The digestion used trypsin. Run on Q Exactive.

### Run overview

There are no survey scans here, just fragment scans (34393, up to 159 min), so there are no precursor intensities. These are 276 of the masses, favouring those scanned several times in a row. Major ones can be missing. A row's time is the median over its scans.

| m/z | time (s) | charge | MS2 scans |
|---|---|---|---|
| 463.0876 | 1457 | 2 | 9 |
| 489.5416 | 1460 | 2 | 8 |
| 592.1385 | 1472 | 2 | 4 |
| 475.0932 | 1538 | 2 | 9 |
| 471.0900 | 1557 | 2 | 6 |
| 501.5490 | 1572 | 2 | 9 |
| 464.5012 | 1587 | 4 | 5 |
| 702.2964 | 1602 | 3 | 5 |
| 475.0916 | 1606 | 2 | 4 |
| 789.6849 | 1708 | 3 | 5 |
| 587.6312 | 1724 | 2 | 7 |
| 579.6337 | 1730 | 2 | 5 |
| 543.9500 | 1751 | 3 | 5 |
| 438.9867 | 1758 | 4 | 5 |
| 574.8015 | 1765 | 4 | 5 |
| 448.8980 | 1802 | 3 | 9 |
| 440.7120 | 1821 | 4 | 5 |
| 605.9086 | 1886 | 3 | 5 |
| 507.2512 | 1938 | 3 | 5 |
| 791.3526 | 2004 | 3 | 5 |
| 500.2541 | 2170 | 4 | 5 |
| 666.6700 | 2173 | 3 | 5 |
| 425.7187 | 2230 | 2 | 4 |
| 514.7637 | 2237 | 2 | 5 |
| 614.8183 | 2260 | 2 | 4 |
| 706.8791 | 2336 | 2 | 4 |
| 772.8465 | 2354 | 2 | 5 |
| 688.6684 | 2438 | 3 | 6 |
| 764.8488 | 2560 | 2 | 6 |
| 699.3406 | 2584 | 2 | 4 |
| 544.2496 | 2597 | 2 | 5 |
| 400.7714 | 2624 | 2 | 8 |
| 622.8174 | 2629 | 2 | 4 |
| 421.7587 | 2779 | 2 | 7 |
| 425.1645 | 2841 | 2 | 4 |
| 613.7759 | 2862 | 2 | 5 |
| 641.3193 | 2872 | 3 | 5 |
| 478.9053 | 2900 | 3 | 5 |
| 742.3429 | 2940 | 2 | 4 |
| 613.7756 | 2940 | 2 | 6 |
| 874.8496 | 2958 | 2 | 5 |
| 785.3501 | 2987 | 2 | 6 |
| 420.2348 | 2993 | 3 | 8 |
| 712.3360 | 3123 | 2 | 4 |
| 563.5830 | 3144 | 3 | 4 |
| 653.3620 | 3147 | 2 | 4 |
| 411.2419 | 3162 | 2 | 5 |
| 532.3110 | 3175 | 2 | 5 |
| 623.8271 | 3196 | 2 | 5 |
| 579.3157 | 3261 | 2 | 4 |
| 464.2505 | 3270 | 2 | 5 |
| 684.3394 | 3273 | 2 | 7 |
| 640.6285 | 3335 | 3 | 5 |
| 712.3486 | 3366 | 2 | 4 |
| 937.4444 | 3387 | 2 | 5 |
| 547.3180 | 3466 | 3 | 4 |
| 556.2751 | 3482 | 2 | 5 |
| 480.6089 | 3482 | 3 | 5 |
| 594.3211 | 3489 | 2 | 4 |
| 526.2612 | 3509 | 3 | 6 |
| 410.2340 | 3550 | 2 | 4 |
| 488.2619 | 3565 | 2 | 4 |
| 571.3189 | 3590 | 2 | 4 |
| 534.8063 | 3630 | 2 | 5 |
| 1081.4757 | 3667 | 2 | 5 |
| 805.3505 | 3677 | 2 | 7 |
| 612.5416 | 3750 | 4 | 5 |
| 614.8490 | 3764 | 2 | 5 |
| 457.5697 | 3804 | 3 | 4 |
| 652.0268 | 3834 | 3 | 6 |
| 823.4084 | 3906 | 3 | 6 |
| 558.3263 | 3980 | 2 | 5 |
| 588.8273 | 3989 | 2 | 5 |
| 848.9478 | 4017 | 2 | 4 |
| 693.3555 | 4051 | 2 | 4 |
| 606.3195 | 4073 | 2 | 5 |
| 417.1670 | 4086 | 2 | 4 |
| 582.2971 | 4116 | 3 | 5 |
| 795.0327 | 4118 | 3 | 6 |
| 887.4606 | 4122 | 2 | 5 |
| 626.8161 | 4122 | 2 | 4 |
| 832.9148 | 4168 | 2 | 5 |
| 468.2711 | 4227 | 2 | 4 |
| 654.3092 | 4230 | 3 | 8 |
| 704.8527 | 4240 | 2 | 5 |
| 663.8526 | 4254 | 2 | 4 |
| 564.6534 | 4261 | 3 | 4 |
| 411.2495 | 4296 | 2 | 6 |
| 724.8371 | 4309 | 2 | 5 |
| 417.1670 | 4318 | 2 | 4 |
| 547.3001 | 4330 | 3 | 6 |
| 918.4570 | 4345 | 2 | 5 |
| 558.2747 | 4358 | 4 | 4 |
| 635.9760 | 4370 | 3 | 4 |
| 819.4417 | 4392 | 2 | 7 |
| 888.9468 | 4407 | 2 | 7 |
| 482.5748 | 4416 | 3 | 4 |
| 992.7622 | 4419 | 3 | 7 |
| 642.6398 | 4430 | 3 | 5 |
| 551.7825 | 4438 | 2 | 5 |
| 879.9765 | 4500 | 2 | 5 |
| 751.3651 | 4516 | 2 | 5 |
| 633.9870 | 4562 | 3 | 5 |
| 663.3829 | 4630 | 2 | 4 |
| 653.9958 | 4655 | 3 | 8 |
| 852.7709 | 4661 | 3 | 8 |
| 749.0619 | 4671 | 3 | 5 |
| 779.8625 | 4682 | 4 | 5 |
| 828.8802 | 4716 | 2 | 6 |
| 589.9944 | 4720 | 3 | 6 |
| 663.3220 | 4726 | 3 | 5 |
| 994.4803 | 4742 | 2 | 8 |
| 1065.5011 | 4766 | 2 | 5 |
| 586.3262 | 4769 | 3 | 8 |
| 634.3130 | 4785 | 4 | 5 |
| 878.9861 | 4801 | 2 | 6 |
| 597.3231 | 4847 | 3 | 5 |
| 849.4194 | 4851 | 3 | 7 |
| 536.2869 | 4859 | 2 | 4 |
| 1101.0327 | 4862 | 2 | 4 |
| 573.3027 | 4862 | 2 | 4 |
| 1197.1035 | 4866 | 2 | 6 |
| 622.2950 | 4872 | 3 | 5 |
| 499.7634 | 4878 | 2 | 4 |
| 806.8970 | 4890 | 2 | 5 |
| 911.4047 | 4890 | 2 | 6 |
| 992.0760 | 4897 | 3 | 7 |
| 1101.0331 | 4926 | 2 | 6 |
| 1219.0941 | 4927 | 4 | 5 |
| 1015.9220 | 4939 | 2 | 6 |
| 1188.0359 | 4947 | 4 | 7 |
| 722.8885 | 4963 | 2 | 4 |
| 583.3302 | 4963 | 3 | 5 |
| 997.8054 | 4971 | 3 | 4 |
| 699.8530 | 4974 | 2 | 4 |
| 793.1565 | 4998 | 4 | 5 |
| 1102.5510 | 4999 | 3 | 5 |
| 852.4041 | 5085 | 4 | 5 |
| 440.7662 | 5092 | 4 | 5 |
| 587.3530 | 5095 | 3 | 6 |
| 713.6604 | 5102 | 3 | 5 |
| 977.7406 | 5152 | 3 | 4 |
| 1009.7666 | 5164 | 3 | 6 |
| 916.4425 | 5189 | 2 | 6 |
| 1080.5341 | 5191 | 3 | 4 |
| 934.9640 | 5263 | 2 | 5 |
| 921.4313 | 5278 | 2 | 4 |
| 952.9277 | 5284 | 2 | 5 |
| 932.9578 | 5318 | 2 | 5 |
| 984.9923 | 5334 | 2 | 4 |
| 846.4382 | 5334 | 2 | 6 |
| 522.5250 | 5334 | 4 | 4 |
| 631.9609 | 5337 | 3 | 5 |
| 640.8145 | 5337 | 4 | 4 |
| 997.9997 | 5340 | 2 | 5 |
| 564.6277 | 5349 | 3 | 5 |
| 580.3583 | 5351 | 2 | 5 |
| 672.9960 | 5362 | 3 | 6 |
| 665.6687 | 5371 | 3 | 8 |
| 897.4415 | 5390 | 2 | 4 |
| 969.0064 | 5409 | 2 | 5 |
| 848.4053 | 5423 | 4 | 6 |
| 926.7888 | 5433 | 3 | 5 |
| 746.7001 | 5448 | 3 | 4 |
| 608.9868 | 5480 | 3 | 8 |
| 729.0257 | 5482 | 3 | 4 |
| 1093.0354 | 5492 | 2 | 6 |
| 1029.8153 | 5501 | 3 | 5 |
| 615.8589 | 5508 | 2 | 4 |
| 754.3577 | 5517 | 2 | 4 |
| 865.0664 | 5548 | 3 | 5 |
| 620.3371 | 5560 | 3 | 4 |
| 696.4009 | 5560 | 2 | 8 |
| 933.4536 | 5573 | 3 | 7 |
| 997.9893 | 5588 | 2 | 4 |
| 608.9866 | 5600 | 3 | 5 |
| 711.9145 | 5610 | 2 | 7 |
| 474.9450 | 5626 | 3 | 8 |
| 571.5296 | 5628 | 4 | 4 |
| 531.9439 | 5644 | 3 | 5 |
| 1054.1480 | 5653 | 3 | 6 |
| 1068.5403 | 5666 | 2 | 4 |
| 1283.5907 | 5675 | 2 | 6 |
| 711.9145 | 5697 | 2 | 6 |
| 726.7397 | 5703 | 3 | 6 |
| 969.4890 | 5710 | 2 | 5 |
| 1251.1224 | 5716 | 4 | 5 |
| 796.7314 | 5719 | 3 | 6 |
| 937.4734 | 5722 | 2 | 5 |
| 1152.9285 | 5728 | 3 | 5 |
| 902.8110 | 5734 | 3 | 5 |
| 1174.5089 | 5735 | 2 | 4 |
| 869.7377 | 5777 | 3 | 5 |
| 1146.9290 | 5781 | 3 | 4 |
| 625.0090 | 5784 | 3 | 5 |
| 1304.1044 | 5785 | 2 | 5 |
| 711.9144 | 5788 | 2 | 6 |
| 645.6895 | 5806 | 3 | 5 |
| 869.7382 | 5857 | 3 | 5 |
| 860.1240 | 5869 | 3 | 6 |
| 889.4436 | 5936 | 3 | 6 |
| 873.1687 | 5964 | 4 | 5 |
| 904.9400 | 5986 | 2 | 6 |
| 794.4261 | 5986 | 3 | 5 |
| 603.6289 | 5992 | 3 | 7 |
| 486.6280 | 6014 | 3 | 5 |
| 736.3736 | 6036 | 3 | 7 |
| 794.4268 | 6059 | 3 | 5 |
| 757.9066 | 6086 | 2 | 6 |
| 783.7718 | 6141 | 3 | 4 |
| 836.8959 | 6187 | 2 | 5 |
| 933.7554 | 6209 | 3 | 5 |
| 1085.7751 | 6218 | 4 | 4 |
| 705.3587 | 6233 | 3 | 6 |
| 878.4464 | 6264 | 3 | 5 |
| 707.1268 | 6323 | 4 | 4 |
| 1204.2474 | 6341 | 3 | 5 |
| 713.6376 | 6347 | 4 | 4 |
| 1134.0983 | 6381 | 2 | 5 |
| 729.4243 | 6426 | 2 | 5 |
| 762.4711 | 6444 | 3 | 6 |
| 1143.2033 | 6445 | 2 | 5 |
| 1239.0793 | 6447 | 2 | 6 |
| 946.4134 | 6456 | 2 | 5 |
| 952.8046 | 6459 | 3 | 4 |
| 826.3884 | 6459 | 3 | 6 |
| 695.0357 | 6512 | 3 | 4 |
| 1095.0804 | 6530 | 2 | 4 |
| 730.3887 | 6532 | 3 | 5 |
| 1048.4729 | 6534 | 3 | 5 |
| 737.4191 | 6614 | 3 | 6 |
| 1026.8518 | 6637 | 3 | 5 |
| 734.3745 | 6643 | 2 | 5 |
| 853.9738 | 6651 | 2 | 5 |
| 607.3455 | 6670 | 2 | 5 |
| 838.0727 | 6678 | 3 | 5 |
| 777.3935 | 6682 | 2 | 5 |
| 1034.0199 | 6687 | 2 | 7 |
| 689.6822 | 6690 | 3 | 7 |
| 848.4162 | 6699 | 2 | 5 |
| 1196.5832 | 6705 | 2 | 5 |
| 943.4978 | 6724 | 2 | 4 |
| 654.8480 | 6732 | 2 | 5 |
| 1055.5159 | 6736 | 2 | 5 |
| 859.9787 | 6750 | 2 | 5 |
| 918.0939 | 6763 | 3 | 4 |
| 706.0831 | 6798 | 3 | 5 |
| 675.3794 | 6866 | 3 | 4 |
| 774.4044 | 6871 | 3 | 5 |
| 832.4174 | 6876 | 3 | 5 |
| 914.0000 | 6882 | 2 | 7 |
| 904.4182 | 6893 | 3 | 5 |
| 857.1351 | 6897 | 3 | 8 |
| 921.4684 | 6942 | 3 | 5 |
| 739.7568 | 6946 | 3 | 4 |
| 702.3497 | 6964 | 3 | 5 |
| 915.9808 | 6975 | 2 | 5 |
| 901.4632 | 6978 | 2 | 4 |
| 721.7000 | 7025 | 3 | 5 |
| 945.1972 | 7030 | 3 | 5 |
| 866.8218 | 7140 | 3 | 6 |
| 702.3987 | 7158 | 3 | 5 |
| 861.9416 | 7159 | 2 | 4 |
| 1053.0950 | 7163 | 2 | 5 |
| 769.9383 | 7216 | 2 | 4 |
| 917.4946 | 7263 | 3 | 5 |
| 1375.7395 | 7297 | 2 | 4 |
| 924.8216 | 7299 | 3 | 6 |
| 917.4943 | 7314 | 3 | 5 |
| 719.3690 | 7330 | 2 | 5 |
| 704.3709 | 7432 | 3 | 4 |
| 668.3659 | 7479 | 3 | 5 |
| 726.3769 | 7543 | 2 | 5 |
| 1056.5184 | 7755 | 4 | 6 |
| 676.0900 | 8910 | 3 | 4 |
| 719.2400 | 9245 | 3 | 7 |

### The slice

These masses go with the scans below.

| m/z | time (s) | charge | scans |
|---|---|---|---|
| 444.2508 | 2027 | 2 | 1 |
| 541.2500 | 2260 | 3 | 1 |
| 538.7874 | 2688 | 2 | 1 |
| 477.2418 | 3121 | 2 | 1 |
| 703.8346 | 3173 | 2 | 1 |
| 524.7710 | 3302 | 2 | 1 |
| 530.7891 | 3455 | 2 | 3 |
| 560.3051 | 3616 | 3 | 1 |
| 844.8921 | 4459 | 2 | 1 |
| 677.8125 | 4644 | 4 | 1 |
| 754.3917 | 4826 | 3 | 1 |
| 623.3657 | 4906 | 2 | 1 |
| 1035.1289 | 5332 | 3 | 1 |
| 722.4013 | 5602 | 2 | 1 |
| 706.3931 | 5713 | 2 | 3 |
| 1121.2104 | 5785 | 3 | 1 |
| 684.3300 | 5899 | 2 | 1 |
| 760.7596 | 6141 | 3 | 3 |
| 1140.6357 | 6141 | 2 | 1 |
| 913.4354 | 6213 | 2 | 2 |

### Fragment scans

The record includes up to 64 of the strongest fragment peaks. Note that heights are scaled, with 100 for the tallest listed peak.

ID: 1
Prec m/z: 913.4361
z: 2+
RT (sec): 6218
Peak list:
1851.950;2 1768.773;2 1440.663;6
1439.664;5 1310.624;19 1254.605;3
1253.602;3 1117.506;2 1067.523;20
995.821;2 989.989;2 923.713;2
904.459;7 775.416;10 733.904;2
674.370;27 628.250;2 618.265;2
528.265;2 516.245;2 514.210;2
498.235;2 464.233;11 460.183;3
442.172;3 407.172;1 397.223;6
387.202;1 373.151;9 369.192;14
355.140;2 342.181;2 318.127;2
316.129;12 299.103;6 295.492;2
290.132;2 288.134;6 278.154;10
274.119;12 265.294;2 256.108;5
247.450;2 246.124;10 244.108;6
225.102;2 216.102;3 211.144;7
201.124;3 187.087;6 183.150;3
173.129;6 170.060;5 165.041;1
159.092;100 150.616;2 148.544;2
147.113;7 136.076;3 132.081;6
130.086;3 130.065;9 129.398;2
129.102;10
Peak labels: 159.09 imm(W), 674.37 y5, 1067.52 y8, 1310.62 y10, 369.19 b3-H2O, 274.12 internal-SW, 316.13 internal-WE, 464.23 y3, 278.15 y2, 129.10 y1-H2O, 246.12 internal-SW-CO, 775.42 y6, 373.15 internal-WEG, 147.11 y1, 904.46 y7, 211.14 internal-PL, 288.13 internal-WE-CO, 397.22 internal-PLW, 173.13 a2, 1440.66 y11 M+1, 244.11 internal-GW, 1439.66 y11, 256.11 internal-SW-H2O, 1254.61 y9 M+1, 136.08 imm(Y), 1253.60 y9, 130.09 y1-NH3, 460.18 internal-SWEG, 183.15 internal-PL-CO, 201.12 b2, 498.24 b4-H2O, 528.27 internal-PLWM, 318.13 internal-WM, 355.14 internal-WEG-H2O, 516.25 b4, 290.13 internal-WM-CO, 387.20 b3, 407.17 internal-GWY
Suggested sequence: ISWEGWYETPLWMK
Conf.: almost certain, 99%
Alternatives: none

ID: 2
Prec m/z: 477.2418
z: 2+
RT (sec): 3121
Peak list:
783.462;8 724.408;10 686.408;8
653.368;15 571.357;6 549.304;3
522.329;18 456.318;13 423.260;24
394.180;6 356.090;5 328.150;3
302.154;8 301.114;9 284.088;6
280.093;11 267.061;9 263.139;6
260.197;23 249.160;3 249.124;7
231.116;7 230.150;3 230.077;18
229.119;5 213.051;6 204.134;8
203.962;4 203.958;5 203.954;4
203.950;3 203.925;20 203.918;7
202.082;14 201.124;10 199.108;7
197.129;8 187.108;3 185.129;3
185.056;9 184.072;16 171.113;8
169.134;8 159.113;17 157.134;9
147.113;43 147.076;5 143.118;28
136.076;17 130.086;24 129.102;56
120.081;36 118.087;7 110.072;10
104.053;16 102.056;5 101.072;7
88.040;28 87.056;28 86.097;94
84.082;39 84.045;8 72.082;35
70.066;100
Peak labels: 86.10 imm(L/I), 129.10 y1-H2O, 147.11 y1, 84.08 imm(K-NH3), 72.08 imm(V), 88.04 imm(D), 87.06 a1, 130.09 y1-NH3, 423.26 y3, 260.20 y2, 522.33 y4, 230.08 b2, 136.08 imm(Y), 104.05 imm(M), 653.37 y5, 202.08 a2, 724.41 y6, 301.11 b3, 302.15 internal-AMV, 231.12 internal-MV, 263.14 internal-VY, 394.18 internal-MVY, 284.09 b3-NH3, 213.05 b2-NH3
Suggested sequence: NDAMVYLK
Conf.: almost certain, 99%
Alternatives: none

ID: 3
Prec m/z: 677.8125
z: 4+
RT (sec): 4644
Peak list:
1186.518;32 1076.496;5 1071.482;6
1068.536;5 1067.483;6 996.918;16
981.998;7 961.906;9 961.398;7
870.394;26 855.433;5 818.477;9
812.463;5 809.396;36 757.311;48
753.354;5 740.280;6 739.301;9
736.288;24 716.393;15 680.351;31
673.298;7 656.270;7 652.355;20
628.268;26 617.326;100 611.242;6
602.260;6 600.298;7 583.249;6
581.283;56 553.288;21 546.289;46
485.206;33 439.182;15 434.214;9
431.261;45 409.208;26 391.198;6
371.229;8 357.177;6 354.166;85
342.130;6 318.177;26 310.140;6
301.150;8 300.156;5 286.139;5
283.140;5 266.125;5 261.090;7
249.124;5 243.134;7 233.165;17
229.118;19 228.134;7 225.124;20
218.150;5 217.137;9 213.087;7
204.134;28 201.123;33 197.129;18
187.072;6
Peak labels: 617.33 y6, 581.28 b5, 546.29 y5, 431.26 y4, 809.40 b7, 201.12 internal-VE-CO, 1186.52 b10, 680.35 b6, 204.13 y2, 318.18 y3, 553.29 a5, 652.36 a6, 229.12 internal-VE, 996.92 b17²⁺, 716.39 y7, 961.91 b16²⁺ M+1, 434.21 b4, 301.15 y3-NH3, 600.30 y6-NH3, 228.13 internal-LN, 961.40 b16²⁺, 1071.48 b9, 357.18 internal-DAVA, 187.07 internal-DA, 286.14 internal-DAV, 300.16 internal-ADL
Suggested sequence: RGYGFVEFDDYRDADDAVADLNGK
Conf.: almost certain, 99%
Alternatives: none

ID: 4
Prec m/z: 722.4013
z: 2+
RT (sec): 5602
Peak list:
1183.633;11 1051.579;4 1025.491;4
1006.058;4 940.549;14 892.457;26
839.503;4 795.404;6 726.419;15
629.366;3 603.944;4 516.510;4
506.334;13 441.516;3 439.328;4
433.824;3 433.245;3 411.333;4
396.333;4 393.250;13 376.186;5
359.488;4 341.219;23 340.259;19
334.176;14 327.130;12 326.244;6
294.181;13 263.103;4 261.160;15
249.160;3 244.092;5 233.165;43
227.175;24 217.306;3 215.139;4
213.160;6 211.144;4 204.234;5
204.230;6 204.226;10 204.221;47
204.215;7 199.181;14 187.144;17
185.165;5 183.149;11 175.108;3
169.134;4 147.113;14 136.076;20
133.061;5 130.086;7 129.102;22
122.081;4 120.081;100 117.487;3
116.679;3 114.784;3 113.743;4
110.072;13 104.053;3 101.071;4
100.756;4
Peak labels: 120.08 imm(F), 233.17 a2, 129.10 y1-H2O, 136.08 imm(Y), 187.14 internal-TI-CO, 261.16 b2, 726.42 y6, 147.11 y1, 334.18 internal-IGY, 940.55 y8, 393.25 y3, 506.33 y4, 294.18 y2, 1183.63 y10, 130.09 y1-NH3, 213.16 internal-LV, 376.19 b3, 244.09 internal-DQ, 185.17 internal-LV-CO, 839.50 y7, 215.14 internal-TI, 101.07 imm(Q), 263.10 internal-FD, 1051.58 y9-NH3, 433.25 internal-GYLV
Suggested sequence: IFDQTIGYLVFK
Conf.: almost certain, 98%
Alternatives: none

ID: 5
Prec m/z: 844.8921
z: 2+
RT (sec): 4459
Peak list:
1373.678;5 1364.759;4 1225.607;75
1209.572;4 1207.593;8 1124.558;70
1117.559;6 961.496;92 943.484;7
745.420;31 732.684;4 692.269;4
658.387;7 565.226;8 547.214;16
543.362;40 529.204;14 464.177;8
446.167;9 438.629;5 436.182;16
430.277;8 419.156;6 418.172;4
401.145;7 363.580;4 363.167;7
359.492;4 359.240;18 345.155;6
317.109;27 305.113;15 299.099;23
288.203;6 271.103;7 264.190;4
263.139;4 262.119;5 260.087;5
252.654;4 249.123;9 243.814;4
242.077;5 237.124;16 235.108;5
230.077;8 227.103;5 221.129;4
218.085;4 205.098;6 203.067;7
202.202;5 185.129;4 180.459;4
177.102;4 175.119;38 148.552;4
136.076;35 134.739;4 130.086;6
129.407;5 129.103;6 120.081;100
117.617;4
Peak labels: 120.08 imm(F), 961.50 y9, 1225.61 y11, 1124.56 y10, 543.36 y5, 175.12 y1, 136.08 imm(Y), 745.42 y7, 317.11 b4, 299.10 b4-H2O, 359.24 y3, 436.18 a5, 547.21 b6-H2O, 446.17 b5-H2O, 249.12 internal-FT, 1207.59 y11-H2O, 464.18 b5, 430.28 y4, 565.23 b6, 230.08 internal-DGG, 203.07 b2, 363.17 internal-GGFT, 943.48 y9-H2O, 658.39 y6, 205.10 internal-GF, 288.20 y2, 242.08 b3-H2O, 262.12 internal-GGF, 260.09 b3, 177.10 internal-GF-CO, 221.13 internal-FT-CO, 185.13 internal-LA
Suggested sequence: SDGGFTYDTSDLAALR
Conf.: almost certain, 99%
Alternatives: none

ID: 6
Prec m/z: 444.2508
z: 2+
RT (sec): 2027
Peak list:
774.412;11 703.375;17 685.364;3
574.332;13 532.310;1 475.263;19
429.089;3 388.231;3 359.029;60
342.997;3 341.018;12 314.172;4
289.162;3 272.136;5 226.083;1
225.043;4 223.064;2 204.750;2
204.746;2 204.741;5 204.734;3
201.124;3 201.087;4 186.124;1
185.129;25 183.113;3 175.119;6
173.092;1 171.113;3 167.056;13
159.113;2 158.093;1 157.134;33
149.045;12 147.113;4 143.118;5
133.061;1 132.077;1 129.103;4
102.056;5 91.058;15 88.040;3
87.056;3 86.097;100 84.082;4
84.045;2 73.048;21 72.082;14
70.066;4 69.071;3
Peak labels: 86.10 imm(L/I), 157.13 a2, 185.13 b2, 475.26 y4, 703.38 y6, 72.08 imm(V), 574.33 y5, 774.41 y7, 175.12 y1, 102.06 imm(E), 272.14 y2-NH3, 314.17 b3, 201.09 internal-AE, 289.16 y2, 87.06 imm(N), 685.36 y6-H2O, 388.23 y3, 84.05 imm(E-H2O), 158.09 y1-NH3, 173.09 internal-AE-CO
Suggested sequence: IAEVSVNR
Conf.: almost certain, 99%
Alternatives: none

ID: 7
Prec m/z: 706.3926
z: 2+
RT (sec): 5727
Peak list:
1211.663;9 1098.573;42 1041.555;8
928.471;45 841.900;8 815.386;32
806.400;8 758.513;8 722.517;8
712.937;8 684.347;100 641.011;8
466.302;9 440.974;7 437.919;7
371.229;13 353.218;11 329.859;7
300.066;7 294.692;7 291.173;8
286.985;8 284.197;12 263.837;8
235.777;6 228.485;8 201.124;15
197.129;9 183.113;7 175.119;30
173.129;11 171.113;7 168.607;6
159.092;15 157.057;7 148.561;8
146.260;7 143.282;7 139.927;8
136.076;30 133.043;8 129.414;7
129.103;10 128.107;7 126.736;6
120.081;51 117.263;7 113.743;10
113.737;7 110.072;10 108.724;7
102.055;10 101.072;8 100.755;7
Peak labels: 684.35 y5, 928.47 y7, 1098.57 y9, 815.39 y6, 175.12 y1, 159.09 imm(W), 201.12 b2, 371.23 b4, 284.20 internal-IGL, 353.22 b4-H2O, 173.13 a2, 102.06 imm(E), 1211.66 y10, 466.30 b5-H2O, 1041.56 y8, 183.11 b2-H2O, 171.11 internal-IG
Suggested sequence: VTIGLLMPPWER
Conf.: almost certain, 99%
Alternatives: none

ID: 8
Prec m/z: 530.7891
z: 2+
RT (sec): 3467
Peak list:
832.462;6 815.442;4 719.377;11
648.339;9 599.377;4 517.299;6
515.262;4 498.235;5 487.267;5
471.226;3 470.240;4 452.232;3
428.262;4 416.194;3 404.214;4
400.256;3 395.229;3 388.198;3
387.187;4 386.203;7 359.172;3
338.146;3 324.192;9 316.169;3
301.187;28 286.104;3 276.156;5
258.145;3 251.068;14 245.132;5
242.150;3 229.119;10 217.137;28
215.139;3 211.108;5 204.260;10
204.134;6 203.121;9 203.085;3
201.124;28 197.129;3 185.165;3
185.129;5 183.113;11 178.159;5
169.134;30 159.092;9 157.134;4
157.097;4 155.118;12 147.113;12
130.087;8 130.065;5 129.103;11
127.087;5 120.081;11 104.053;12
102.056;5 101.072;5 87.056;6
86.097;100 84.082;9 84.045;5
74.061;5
Peak labels: 86.10 imm(L/I), 201.12 a2, 217.14 internal-MI-CO, 147.11 y1, 104.05 imm(M), 719.38 y6, 129.10 y1-H2O, 229.12 b2, 324.19 b3-H2O, 84.08 imm(K-NH3), 648.34 y5, 130.09 y1-NH3, 386.20 y3-H2O, 517.30 y4, 832.46 y7, 245.13 internal-MI, 185.13 internal-LA, 101.07 imm(Q), 211.11 b2-H2O, 276.16 y2, 84.05 imm(E-H2O), 102.06 a1, 387.19 y3-NH3, 815.44 y7-NH3, 404.21 y3, 157.13 internal-LA-CO, 395.23 b4-H2O, 258.15 y2-H2O, 316.17 internal-LAM, 203.09 internal-AM, 242.15 internal-IQ
Suggested sequence: EVLAMIQEK
Conf.: almost certain, 99%
Alternatives: none

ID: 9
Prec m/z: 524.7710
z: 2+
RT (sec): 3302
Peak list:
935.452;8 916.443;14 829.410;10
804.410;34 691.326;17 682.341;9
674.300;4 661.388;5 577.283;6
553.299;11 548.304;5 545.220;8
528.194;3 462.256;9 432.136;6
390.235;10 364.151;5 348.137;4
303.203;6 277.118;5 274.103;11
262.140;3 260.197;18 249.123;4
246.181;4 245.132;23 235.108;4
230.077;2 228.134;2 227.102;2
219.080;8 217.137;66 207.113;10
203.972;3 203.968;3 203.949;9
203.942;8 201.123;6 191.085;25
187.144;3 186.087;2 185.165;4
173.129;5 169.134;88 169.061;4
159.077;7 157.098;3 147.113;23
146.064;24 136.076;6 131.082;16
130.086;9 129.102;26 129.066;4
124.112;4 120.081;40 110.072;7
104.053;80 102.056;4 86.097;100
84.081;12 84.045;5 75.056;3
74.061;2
Peak labels: 86.10 imm(L/I), 104.05 imm(M), 217.14 a2, 804.41 y7, 129.10 y1-H2O, 245.13 b2, 147.11 y1, 260.20 y2, 691.33 y6, 84.08 imm(K-NH3), 130.09 y1-NH3, 462.26 y4, 935.45 y8, 432.14 internal-NDSD, 577.28 y5, 674.30 y6-NH3, 228.13 internal-LN, 230.08 internal-ND
Suggested sequence: LMLNDSDLK
Conf.: almost certain, 99%
Alternatives: none

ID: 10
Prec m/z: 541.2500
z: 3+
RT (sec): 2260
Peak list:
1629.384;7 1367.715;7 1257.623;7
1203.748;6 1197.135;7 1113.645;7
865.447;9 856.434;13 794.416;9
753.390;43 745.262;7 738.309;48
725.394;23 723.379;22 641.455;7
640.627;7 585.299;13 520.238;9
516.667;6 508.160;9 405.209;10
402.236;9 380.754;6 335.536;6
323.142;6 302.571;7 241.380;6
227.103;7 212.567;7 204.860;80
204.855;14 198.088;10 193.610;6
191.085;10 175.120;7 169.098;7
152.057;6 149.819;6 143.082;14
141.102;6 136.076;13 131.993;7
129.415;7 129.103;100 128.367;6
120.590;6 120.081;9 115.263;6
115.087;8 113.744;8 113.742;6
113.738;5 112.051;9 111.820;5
Peak labels: 129.10 y1-H2O, 738.31 y7, 753.39 b7, 725.39 a7, 585.30 b5, 405.21 y4, 520.24 y5
Suggested sequence: LGREEPAMSMDSNGK
Conf.: highly likely, 90%
Alternatives: none

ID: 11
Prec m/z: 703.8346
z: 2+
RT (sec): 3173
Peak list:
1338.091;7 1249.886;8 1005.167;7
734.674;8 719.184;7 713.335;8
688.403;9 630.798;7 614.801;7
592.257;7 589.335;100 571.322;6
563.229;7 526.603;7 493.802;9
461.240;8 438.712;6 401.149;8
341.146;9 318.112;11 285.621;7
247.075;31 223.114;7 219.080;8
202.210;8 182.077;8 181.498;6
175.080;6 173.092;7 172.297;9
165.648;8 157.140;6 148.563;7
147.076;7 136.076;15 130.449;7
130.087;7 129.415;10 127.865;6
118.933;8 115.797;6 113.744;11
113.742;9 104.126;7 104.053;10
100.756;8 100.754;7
Peak labels: 589.34 y5, 247.08 b2, 318.11 b3, 104.05 imm(M), 688.40 y6, 401.15 b4-H2O, 219.08 a2, 130.09 y1-NH3, 571.32 y5-H2O
Suggested sequence: MDATANDVPPTFK
Conf.: highly likely, 90%
Alternatives: none

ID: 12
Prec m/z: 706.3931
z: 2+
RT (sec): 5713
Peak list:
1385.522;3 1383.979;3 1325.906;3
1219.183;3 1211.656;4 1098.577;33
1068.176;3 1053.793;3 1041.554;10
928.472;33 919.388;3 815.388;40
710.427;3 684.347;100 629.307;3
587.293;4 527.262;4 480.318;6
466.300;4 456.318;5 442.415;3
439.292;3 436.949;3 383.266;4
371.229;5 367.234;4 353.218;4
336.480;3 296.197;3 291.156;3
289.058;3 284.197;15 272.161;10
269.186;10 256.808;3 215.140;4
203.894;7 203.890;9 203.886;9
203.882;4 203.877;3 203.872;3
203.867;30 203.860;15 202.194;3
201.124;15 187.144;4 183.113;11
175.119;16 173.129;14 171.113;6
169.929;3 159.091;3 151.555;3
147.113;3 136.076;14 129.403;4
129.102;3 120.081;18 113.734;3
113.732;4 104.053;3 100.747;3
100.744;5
The same precursor as scan 7 and at about the same time. Shared peaks include that scan's b4, y1, y5, y6, y7, y8, y9 and y10.
Peak labels: 684.35 y5, 815.39 y6, 1098.58 y9, 928.47 y7, 175.12 y1, 284.20 internal-IGL, 201.12 b2, 173.13 a2, 183.11 b2-H2O, 1041.55 y8, 272.16 internal-TIG, 171.11 internal-IG, 371.23 b4, 187.14 internal-TI-CO, 353.22 b4-H2O, 215.14 internal-TI, 466.30 b5-H2O, 587.29 y4, 1211.66 y10, 104.05 imm(M), 296.20 b3-H2O, 710.43 b7-H2O, 159.09 imm(W)
Suggested sequence: VTIGLLMPPWER
Conf.: almost certain, 99%
Alternatives: none

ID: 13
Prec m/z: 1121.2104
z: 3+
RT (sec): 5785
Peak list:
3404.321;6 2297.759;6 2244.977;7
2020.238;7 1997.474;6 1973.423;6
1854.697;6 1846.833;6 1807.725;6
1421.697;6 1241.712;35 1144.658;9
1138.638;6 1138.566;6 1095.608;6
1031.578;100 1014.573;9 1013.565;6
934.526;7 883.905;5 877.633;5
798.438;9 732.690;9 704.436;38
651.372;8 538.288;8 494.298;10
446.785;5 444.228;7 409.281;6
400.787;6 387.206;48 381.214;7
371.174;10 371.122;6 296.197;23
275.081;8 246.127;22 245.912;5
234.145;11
Peak labels: 1031.58 y9, 387.21 b3, 704.44 y6, 1241.71 y11, 234.15 y2, 494.30 y4, 371.17 internal-C(cam)PI, 1144.66 y10, 538.29 internal-PIPTE, 651.37 internal-PTEPIL, 275.08 internal-NC(cam), 444.23 internal-IC(cam)IG, 381.21 y3, 934.53 y8, 1013.57 y9-H2O, 1846.83 b15
Suggested sequence: IIC(cam)IGMNYVDHC(cam)LEQNC(cam)PIPTEPILFSK
Conf.: highly likely, 90%
Alternatives: none

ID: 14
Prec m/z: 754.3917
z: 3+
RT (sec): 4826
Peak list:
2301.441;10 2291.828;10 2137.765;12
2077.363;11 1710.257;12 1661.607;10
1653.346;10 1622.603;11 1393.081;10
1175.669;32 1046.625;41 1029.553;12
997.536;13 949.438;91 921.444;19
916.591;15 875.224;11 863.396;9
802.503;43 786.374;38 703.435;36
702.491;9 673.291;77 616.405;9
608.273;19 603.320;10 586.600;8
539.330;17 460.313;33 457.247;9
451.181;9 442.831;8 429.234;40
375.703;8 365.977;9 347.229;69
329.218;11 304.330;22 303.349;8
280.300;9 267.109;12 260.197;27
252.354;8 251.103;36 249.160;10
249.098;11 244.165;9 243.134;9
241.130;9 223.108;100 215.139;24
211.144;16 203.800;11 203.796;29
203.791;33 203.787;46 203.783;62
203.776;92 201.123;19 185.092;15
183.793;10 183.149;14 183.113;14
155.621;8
Peak labels: 949.44 b8, 673.29 b6, 347.23 y3, 802.50 y8, 1046.63 y10, 786.37 b7, 703.44 y7, 460.31 y4, 1175.67 y11, 260.20 y2, 921.44 a8, 608.27 b10²⁺, 329.22 y3-H2O, 616.41 y6, 241.13 b2-NH3
Suggested sequence: TREGNDLYHEMIVSGVISLK
Conf.: almost certain, 99%
Alternatives: none

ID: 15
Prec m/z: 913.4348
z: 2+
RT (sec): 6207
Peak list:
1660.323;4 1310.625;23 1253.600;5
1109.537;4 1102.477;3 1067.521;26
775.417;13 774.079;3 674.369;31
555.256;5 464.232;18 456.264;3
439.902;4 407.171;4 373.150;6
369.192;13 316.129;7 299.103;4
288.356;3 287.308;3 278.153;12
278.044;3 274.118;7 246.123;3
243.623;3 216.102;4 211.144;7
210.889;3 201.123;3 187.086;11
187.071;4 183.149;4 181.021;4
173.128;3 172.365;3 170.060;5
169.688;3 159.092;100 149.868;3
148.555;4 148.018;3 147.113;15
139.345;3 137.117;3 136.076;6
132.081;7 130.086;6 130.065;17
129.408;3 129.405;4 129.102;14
The same precursor as scan 1 and at about the same time. The peaks in common include that scan's y1, y2, y3, y5, y6, y8, y9 and y10.
Peak labels: 159.09 imm(W), 674.37 y5, 1067.52 y8, 1310.63 y10, 464.23 y3, 147.11 y1, 129.10 y1-H2O, 369.19 b3-H2O, 775.42 y6, 278.15 y2, 316.13 internal-WE, 274.12 internal-SW, 211.14 internal-PL, 136.08 imm(Y), 130.09 y1-NH3, 373.15 internal-WEG, 555.26 b5-H2O, 1253.60 y9, 407.17 internal-GWY, 183.15 internal-PL-CO, 187.07 internal-EG, 246.12 internal-SW-CO, 201.12 b2, 173.13 a2
Suggested sequence: ISWEGWYETPLWMK
Conf.: almost certain, 99%
Alternatives: none

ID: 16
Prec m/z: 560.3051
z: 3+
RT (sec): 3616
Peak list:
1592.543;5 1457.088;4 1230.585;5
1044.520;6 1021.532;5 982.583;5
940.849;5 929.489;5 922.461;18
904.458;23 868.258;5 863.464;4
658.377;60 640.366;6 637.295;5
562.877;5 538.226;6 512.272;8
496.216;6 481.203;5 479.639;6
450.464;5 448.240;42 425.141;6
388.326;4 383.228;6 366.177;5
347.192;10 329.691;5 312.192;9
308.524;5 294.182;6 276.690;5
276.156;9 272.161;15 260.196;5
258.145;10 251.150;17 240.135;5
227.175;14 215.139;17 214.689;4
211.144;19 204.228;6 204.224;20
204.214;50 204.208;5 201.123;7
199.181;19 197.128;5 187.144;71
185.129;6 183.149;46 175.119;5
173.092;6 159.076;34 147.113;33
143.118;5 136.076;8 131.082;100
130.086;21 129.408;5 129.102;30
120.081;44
Peak labels: 131.08 a2, 187.14 internal-IT-CO, 658.38 y6, 183.15 internal-PI-CO, 448.24 y4, 159.08 b2, 147.11 y1, 129.10 y1-H2O, 904.46 b9-H2O, 130.09 y1-NH3, 199.18 internal-LI-CO, 211.14 internal-PI, 922.46 b9, 251.15 internal-LH, 215.14 internal-IT, 272.16 b3, 227.18 internal-LI, 347.19 y3, 258.15 y2-H2O, 312.19 internal-PIT, 276.16 y2, 512.27 internal-PITAE, 383.23 internal-PITA, 425.14 internal-HDDG, 640.37 y6-H2O, 185.13 internal-AL, 1044.52 y10, 294.18 internal-PIT-H2O, 173.09 internal-TA, 197.13 internal-VP, 929.49 y9, 329.69 y6²⁺, 366.18 internal-LHD, 481.20 internal-LHDD, 1021.53 b10
Suggested sequence: SALILHDDGVPITAEK
Conf.: almost certain, 99%
Alternatives: none

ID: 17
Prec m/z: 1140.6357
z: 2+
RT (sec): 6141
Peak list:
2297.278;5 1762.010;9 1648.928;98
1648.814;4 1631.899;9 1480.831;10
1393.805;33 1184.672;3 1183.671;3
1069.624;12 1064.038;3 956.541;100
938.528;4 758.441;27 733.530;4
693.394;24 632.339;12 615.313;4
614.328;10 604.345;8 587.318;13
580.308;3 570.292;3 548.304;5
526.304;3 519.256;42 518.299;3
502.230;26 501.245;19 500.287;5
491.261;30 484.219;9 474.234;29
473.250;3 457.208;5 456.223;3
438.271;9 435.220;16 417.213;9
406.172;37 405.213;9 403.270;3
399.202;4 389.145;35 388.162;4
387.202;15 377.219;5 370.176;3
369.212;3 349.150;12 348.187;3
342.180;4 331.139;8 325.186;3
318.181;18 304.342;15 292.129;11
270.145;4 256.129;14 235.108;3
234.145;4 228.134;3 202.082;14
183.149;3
Peak labels: 956.54 y9, 1648.93 y16, 519.26 b5, 406.17 b4, 389.15 b4-NH3, 1393.81 y13, 491.26 a5, 758.44 y7, 502.23 b5-NH3, 501.25 b5-H2O, 318.18 internal-FGL, 435.22 y4, 202.08 b2, 256.13 internal-PAS, 1069.62 y10, 632.34 b6, 349.15 b3, 292.13 internal-SFG, 614.33 b6-H2O, 1480.83 y14, 1631.90 y16-NH3, 438.27 internal-PLNI, 1762.01 y17, 405.21 internal-SFGL, 417.21 y4-H2O, 604.35 a6, 331.14 b3-H2O, 548.30 y5, 615.31 b6-NH3, 938.53 y9-H2O, 388.16 b4-H2O, 234.15 y2, 1184.67 y11 M+1, 228.13 internal-LN, 235.11 internal-SF, 348.19 y3, 325.19 internal-PLN, 1183.67 y11, 369.21 internal-IPAS, 580.31 internal-PASPLN
Suggested sequence: NSFGLIPASPLNIPTPLLSNSK
Conf.: almost certain, 99%
Alternatives: none

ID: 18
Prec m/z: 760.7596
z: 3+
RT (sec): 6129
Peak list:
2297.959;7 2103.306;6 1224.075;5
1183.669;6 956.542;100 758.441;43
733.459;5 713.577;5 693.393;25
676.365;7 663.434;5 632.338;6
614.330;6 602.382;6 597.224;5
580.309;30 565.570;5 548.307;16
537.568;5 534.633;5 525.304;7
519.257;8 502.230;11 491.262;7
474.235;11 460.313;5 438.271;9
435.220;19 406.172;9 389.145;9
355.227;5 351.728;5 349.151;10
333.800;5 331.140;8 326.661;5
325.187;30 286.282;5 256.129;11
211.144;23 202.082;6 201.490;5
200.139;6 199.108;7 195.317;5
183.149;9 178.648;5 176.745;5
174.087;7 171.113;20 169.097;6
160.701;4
The same neutral mass as scan 17, at another charge and at about the same time. The peaks in common include that scan's b4, b5, b6, y4, y5, y7, y9 and y11.
Peak labels: 956.54 y9, 758.44 y7, 325.19 internal-PLN, 580.31 internal-PASPLN, 211.14 internal-IP, 171.11 internal-GL, 435.22 y4, 548.31 y5, 256.13 internal-PAS, 502.23 b5-NH3, 349.15 b3, 406.17 b4, 438.27 internal-PLNI, 183.15 internal-IP-CO, 389.15 b4-NH3, 519.26 b5, 331.14 b3-H2O, 174.09 a2, 199.11 internal-PT, 491.26 a5, 525.30 internal-PLLSN, 202.08 b2, 614.33 b6-H2O, 632.34 b6, 1183.67 y11, 169.10 internal-PA
Suggested sequence: NSFGLIPASPLNIPTPLLSNSK
Conf.: highly likely, 90%
Alternatives: none

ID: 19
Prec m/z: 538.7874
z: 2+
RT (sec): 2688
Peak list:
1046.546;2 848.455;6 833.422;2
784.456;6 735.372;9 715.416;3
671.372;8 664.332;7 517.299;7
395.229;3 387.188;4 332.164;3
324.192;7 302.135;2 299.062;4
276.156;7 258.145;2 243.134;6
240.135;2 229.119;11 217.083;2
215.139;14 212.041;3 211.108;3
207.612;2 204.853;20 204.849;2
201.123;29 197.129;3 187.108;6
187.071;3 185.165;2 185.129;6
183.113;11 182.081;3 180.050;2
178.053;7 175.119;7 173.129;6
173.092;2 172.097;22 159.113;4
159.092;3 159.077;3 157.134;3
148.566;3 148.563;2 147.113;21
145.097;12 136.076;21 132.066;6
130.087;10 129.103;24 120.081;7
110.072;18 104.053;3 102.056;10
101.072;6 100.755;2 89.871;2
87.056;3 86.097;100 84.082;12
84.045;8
Compared with scan 8, this peptide measures about 16.00 Da heavier. Recurring here: that scan's b2, y1, y2 and y4. Moved by the same mass: scan 8's y5 to 664.33, y6 to 735.37, y7 to 848.46.
Peak labels: 86.10 imm(L/I), 201.12 a2, 129.10 y1-H2O, 147.11 y1, 84.08 imm(K-NH3), 229.12 b2, 130.09 y1-NH3, 102.06 a1, 735.37 y6, 671.37 y6-CH4SO, 84.05 imm(E-H2O), 276.16 y2, 517.30 y4, 664.33 y5, 324.19 b3-H2O, 848.46 y7, 185.13 internal-LA, 101.07 imm(Q), 784.46 y7-CH4SO, 387.19 y3-NH3, 211.11 b2-H2O, 104.05 imm(M), 157.13 internal-LA-CO, 395.23 b4-H2O, 332.16 internal-LAM(ox), 258.15 y2-H2O
Suggested sequence: EVLAM(ox)IQEK
Conf.: almost certain, 99%
Alternatives: none

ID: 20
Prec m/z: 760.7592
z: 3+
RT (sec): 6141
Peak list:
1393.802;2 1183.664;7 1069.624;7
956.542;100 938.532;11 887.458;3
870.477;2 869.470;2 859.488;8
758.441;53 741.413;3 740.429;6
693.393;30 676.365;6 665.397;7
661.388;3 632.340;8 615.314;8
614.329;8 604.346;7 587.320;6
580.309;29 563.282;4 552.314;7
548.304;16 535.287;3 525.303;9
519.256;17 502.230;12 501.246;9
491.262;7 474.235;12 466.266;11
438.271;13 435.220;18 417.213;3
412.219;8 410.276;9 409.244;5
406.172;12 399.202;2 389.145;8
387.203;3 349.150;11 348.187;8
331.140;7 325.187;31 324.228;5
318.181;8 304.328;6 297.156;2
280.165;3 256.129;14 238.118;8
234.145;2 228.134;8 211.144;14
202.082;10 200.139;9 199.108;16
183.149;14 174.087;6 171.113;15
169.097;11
Same neutral mass as scan 17, in a different charge state and at about the same time. Recurring here: that scan's y3, y4, y5, y7, y9, y10, y11 and y13.
Peak labels: 956.54 y9, 758.44 y7, 325.19 internal-PLN, 580.31 internal-PASPLN, 435.22 y4, 519.26 b5, 199.11 internal-PT, 548.30 y5, 171.11 internal-GL, 183.15 internal-IP-CO, 211.14 internal-IP, 256.13 internal-PAS, 438.27 internal-PLNI, 502.23 b5-NH3, 406.17 b4, 169.10 internal-PA, 349.15 b3, 466.27 internal-PASPL, 938.53 y9-H2O, 202.08 b2, 501.25 b5-H2O, 525.30 internal-PLLSN, 200.14 internal-LN-CO, 614.33 b6-H2O, 859.49 y8, 389.15 b4-NH3, 228.13 internal-LN, 412.22 internal-SPLN, 238.12 internal-PAS-H2O, 632.34 b6, 348.19 y3, 318.18 internal-FGL, 615.31 b6-NH3, 1183.66 y11, 604.35 a6, 1069.62 y10, 331.14 b3-H2O, 491.26 a5, 174.09 a2, 740.43 y7-H2O, 324.23 internal-LIP, 409.24 internal-IPTP, 661.39 y6, 741.41 y7-NH3, 887.46 b9, 417.21 y4-H2O, 234.15 y2, 1393.80 y13
Suggested sequence: NSFGLIPASPLNIPTPLLSNSK
Conf.: almost certain, 99%
Alternatives: none

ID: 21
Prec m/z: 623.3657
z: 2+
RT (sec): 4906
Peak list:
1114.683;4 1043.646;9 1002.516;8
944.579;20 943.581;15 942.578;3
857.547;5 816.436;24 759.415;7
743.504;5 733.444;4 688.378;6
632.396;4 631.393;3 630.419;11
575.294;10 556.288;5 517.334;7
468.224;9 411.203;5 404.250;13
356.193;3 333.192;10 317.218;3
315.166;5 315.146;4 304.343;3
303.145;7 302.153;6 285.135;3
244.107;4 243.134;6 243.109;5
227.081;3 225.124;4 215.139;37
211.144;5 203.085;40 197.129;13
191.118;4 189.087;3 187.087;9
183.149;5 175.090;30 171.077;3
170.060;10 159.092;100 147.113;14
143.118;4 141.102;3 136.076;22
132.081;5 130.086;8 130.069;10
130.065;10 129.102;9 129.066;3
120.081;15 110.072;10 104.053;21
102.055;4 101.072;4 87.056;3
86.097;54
Peak labels: 86.10 imm(L/I), 203.09 b2, 175.09 a2, 104.05 imm(M), 944.58 y9, 147.11 y1, 404.25 y4, 630.42 y6, 1043.65 y10, 129.10 y1-H2O, 130.09 y1-NH3, 517.33 y5, 302.15 b3, 857.55 y8, 315.17 internal-SNI, 743.50 y7, 1114.68 y11, 87.06 imm(N), 317.22 y3
Suggested sequence: MAVSNILISGLK
Conf.: almost certain, 99%
Alternatives: none
Further peaks fit a co-eluting peptide: ELWGALNQWK, charge 2, m/z 622.83; its peaks: 243.13 b2, 333.19 y2, 575.29 y4, 688.38 y5, 759.42 y6, 816.44 y7, 1002.52 y8

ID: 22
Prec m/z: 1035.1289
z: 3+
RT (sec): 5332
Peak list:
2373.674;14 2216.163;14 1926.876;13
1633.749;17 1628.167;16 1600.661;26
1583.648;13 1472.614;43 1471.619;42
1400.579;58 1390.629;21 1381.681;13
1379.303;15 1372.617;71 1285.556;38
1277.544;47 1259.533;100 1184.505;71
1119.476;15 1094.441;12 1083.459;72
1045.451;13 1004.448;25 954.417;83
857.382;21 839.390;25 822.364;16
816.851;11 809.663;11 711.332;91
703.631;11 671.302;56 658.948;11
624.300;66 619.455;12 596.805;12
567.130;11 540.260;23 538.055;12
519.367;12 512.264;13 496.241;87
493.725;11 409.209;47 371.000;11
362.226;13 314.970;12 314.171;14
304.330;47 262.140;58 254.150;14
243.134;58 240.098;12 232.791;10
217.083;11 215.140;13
Peak labels: 1259.53 b11-H2O, 711.33 y7, 496.24 y4, 954.42 y9, 1083.46 y10, 1184.51 y11, 1372.62 b12-H2O, 624.30 y6, 262.14 y2, 243.13 internal-IE, 1400.58 y13, 671.30 b6, 409.21 y3, 1277.54 b11, 1472.61 y14 M+1, 1471.62 y14, 1285.56 y12, 1600.66 y15, 839.39 y8, 1004.45 b8, 540.26 b5, 1390.63 b12, 857.38 b7, 822.36 y8-NH3, 1119.48 b9, 314.17 internal-IEA, 1583.65 y15-NH3, 512.26 a5, 215.14 internal-TI, 217.08 internal-DT, 493.73 b8-H2O²⁺
Suggested sequence: MTVAHMWFDGTIIEADTTEDQSGASFDK
Conf.: almost certain, 99%
Alternatives: none

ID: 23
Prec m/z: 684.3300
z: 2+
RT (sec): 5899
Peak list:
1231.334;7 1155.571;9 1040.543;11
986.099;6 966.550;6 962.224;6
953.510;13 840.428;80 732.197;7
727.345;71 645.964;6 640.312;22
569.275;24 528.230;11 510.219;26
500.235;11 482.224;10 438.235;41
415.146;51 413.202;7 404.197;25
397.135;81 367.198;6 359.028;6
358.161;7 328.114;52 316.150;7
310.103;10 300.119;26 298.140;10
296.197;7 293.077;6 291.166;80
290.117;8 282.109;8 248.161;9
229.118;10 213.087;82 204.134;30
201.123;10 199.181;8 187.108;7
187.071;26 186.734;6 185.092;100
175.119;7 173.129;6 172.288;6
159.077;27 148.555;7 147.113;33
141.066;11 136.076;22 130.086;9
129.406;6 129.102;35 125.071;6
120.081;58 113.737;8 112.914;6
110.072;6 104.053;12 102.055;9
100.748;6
Peak labels: 185.09 a2, 213.09 b2, 397.14 b4-H2O, 291.17 y3, 840.43 y8, 727.35 y7, 120.08 imm(F), 328.11 b3, 415.15 b4, 438.24 y4, 129.10 y1-H2O, 147.11 y1, 204.13 y2, 159.08 internal-SA, 510.22 b5-H2O, 300.12 a3, 569.28 y5, 640.31 y6, 953.51 y9, 104.05 imm(M), 500.24 a5, 1040.54 y10, 141.07 internal-SA-H2O, 528.23 b5, 310.10 b3-H2O, 201.12 internal-SL, 298.14 internal-DSL-H2O, 1155.57 y11, 130.09 y1-NH3, 290.12 internal-SAM, 316.15 internal-DSL, 413.20 internal-PDSL, 187.11 y2-NH3, 173.13 internal-SL-CO
Suggested sequence: DPDSLLSAMFSGK
Conf.: almost certain, 99%
Alternatives: none

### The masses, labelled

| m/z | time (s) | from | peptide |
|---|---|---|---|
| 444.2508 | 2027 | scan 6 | IAEVSVNR |
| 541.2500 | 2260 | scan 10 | LGREEPAMSMDSNGK |
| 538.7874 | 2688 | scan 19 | EVLAM(ox)IQEK |
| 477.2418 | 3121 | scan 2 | NDAMVYLK |
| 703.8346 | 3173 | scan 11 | MDATANDVPPTFK |
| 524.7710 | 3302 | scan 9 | LMLNDSDLK |
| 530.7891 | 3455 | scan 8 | EVLAMIQEK |
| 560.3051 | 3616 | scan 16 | SALILHDDGVPITAEK |
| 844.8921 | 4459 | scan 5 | SDGGFTYDTSDLAALR |
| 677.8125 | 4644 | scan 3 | RGYGFVEFDDYRDADDAVADLNGK |
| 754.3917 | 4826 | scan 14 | TREGNDLYHEMIVSGVISLK |
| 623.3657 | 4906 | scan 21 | MAVSNILISGLK |
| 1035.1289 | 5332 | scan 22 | MTVAHMWFDGTIIEADTTEDQSGASFDK |
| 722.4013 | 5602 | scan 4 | IFDQTIGYLVFK |
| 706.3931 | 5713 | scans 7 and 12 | VTIGLLMPPWER |
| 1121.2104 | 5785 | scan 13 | IIC(cam)IGMNYVDHC(cam)LEQNC(cam)PIPTEPILFSK |
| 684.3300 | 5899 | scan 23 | DPDSLLSAMFSGK |
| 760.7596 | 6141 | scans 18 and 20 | NSFGLIPASPLNIPTPLLSNSK |
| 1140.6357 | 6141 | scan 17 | NSFGLIPASPLNIPTPLLSNSK |
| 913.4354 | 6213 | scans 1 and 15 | ISWEGWYETPLWMK |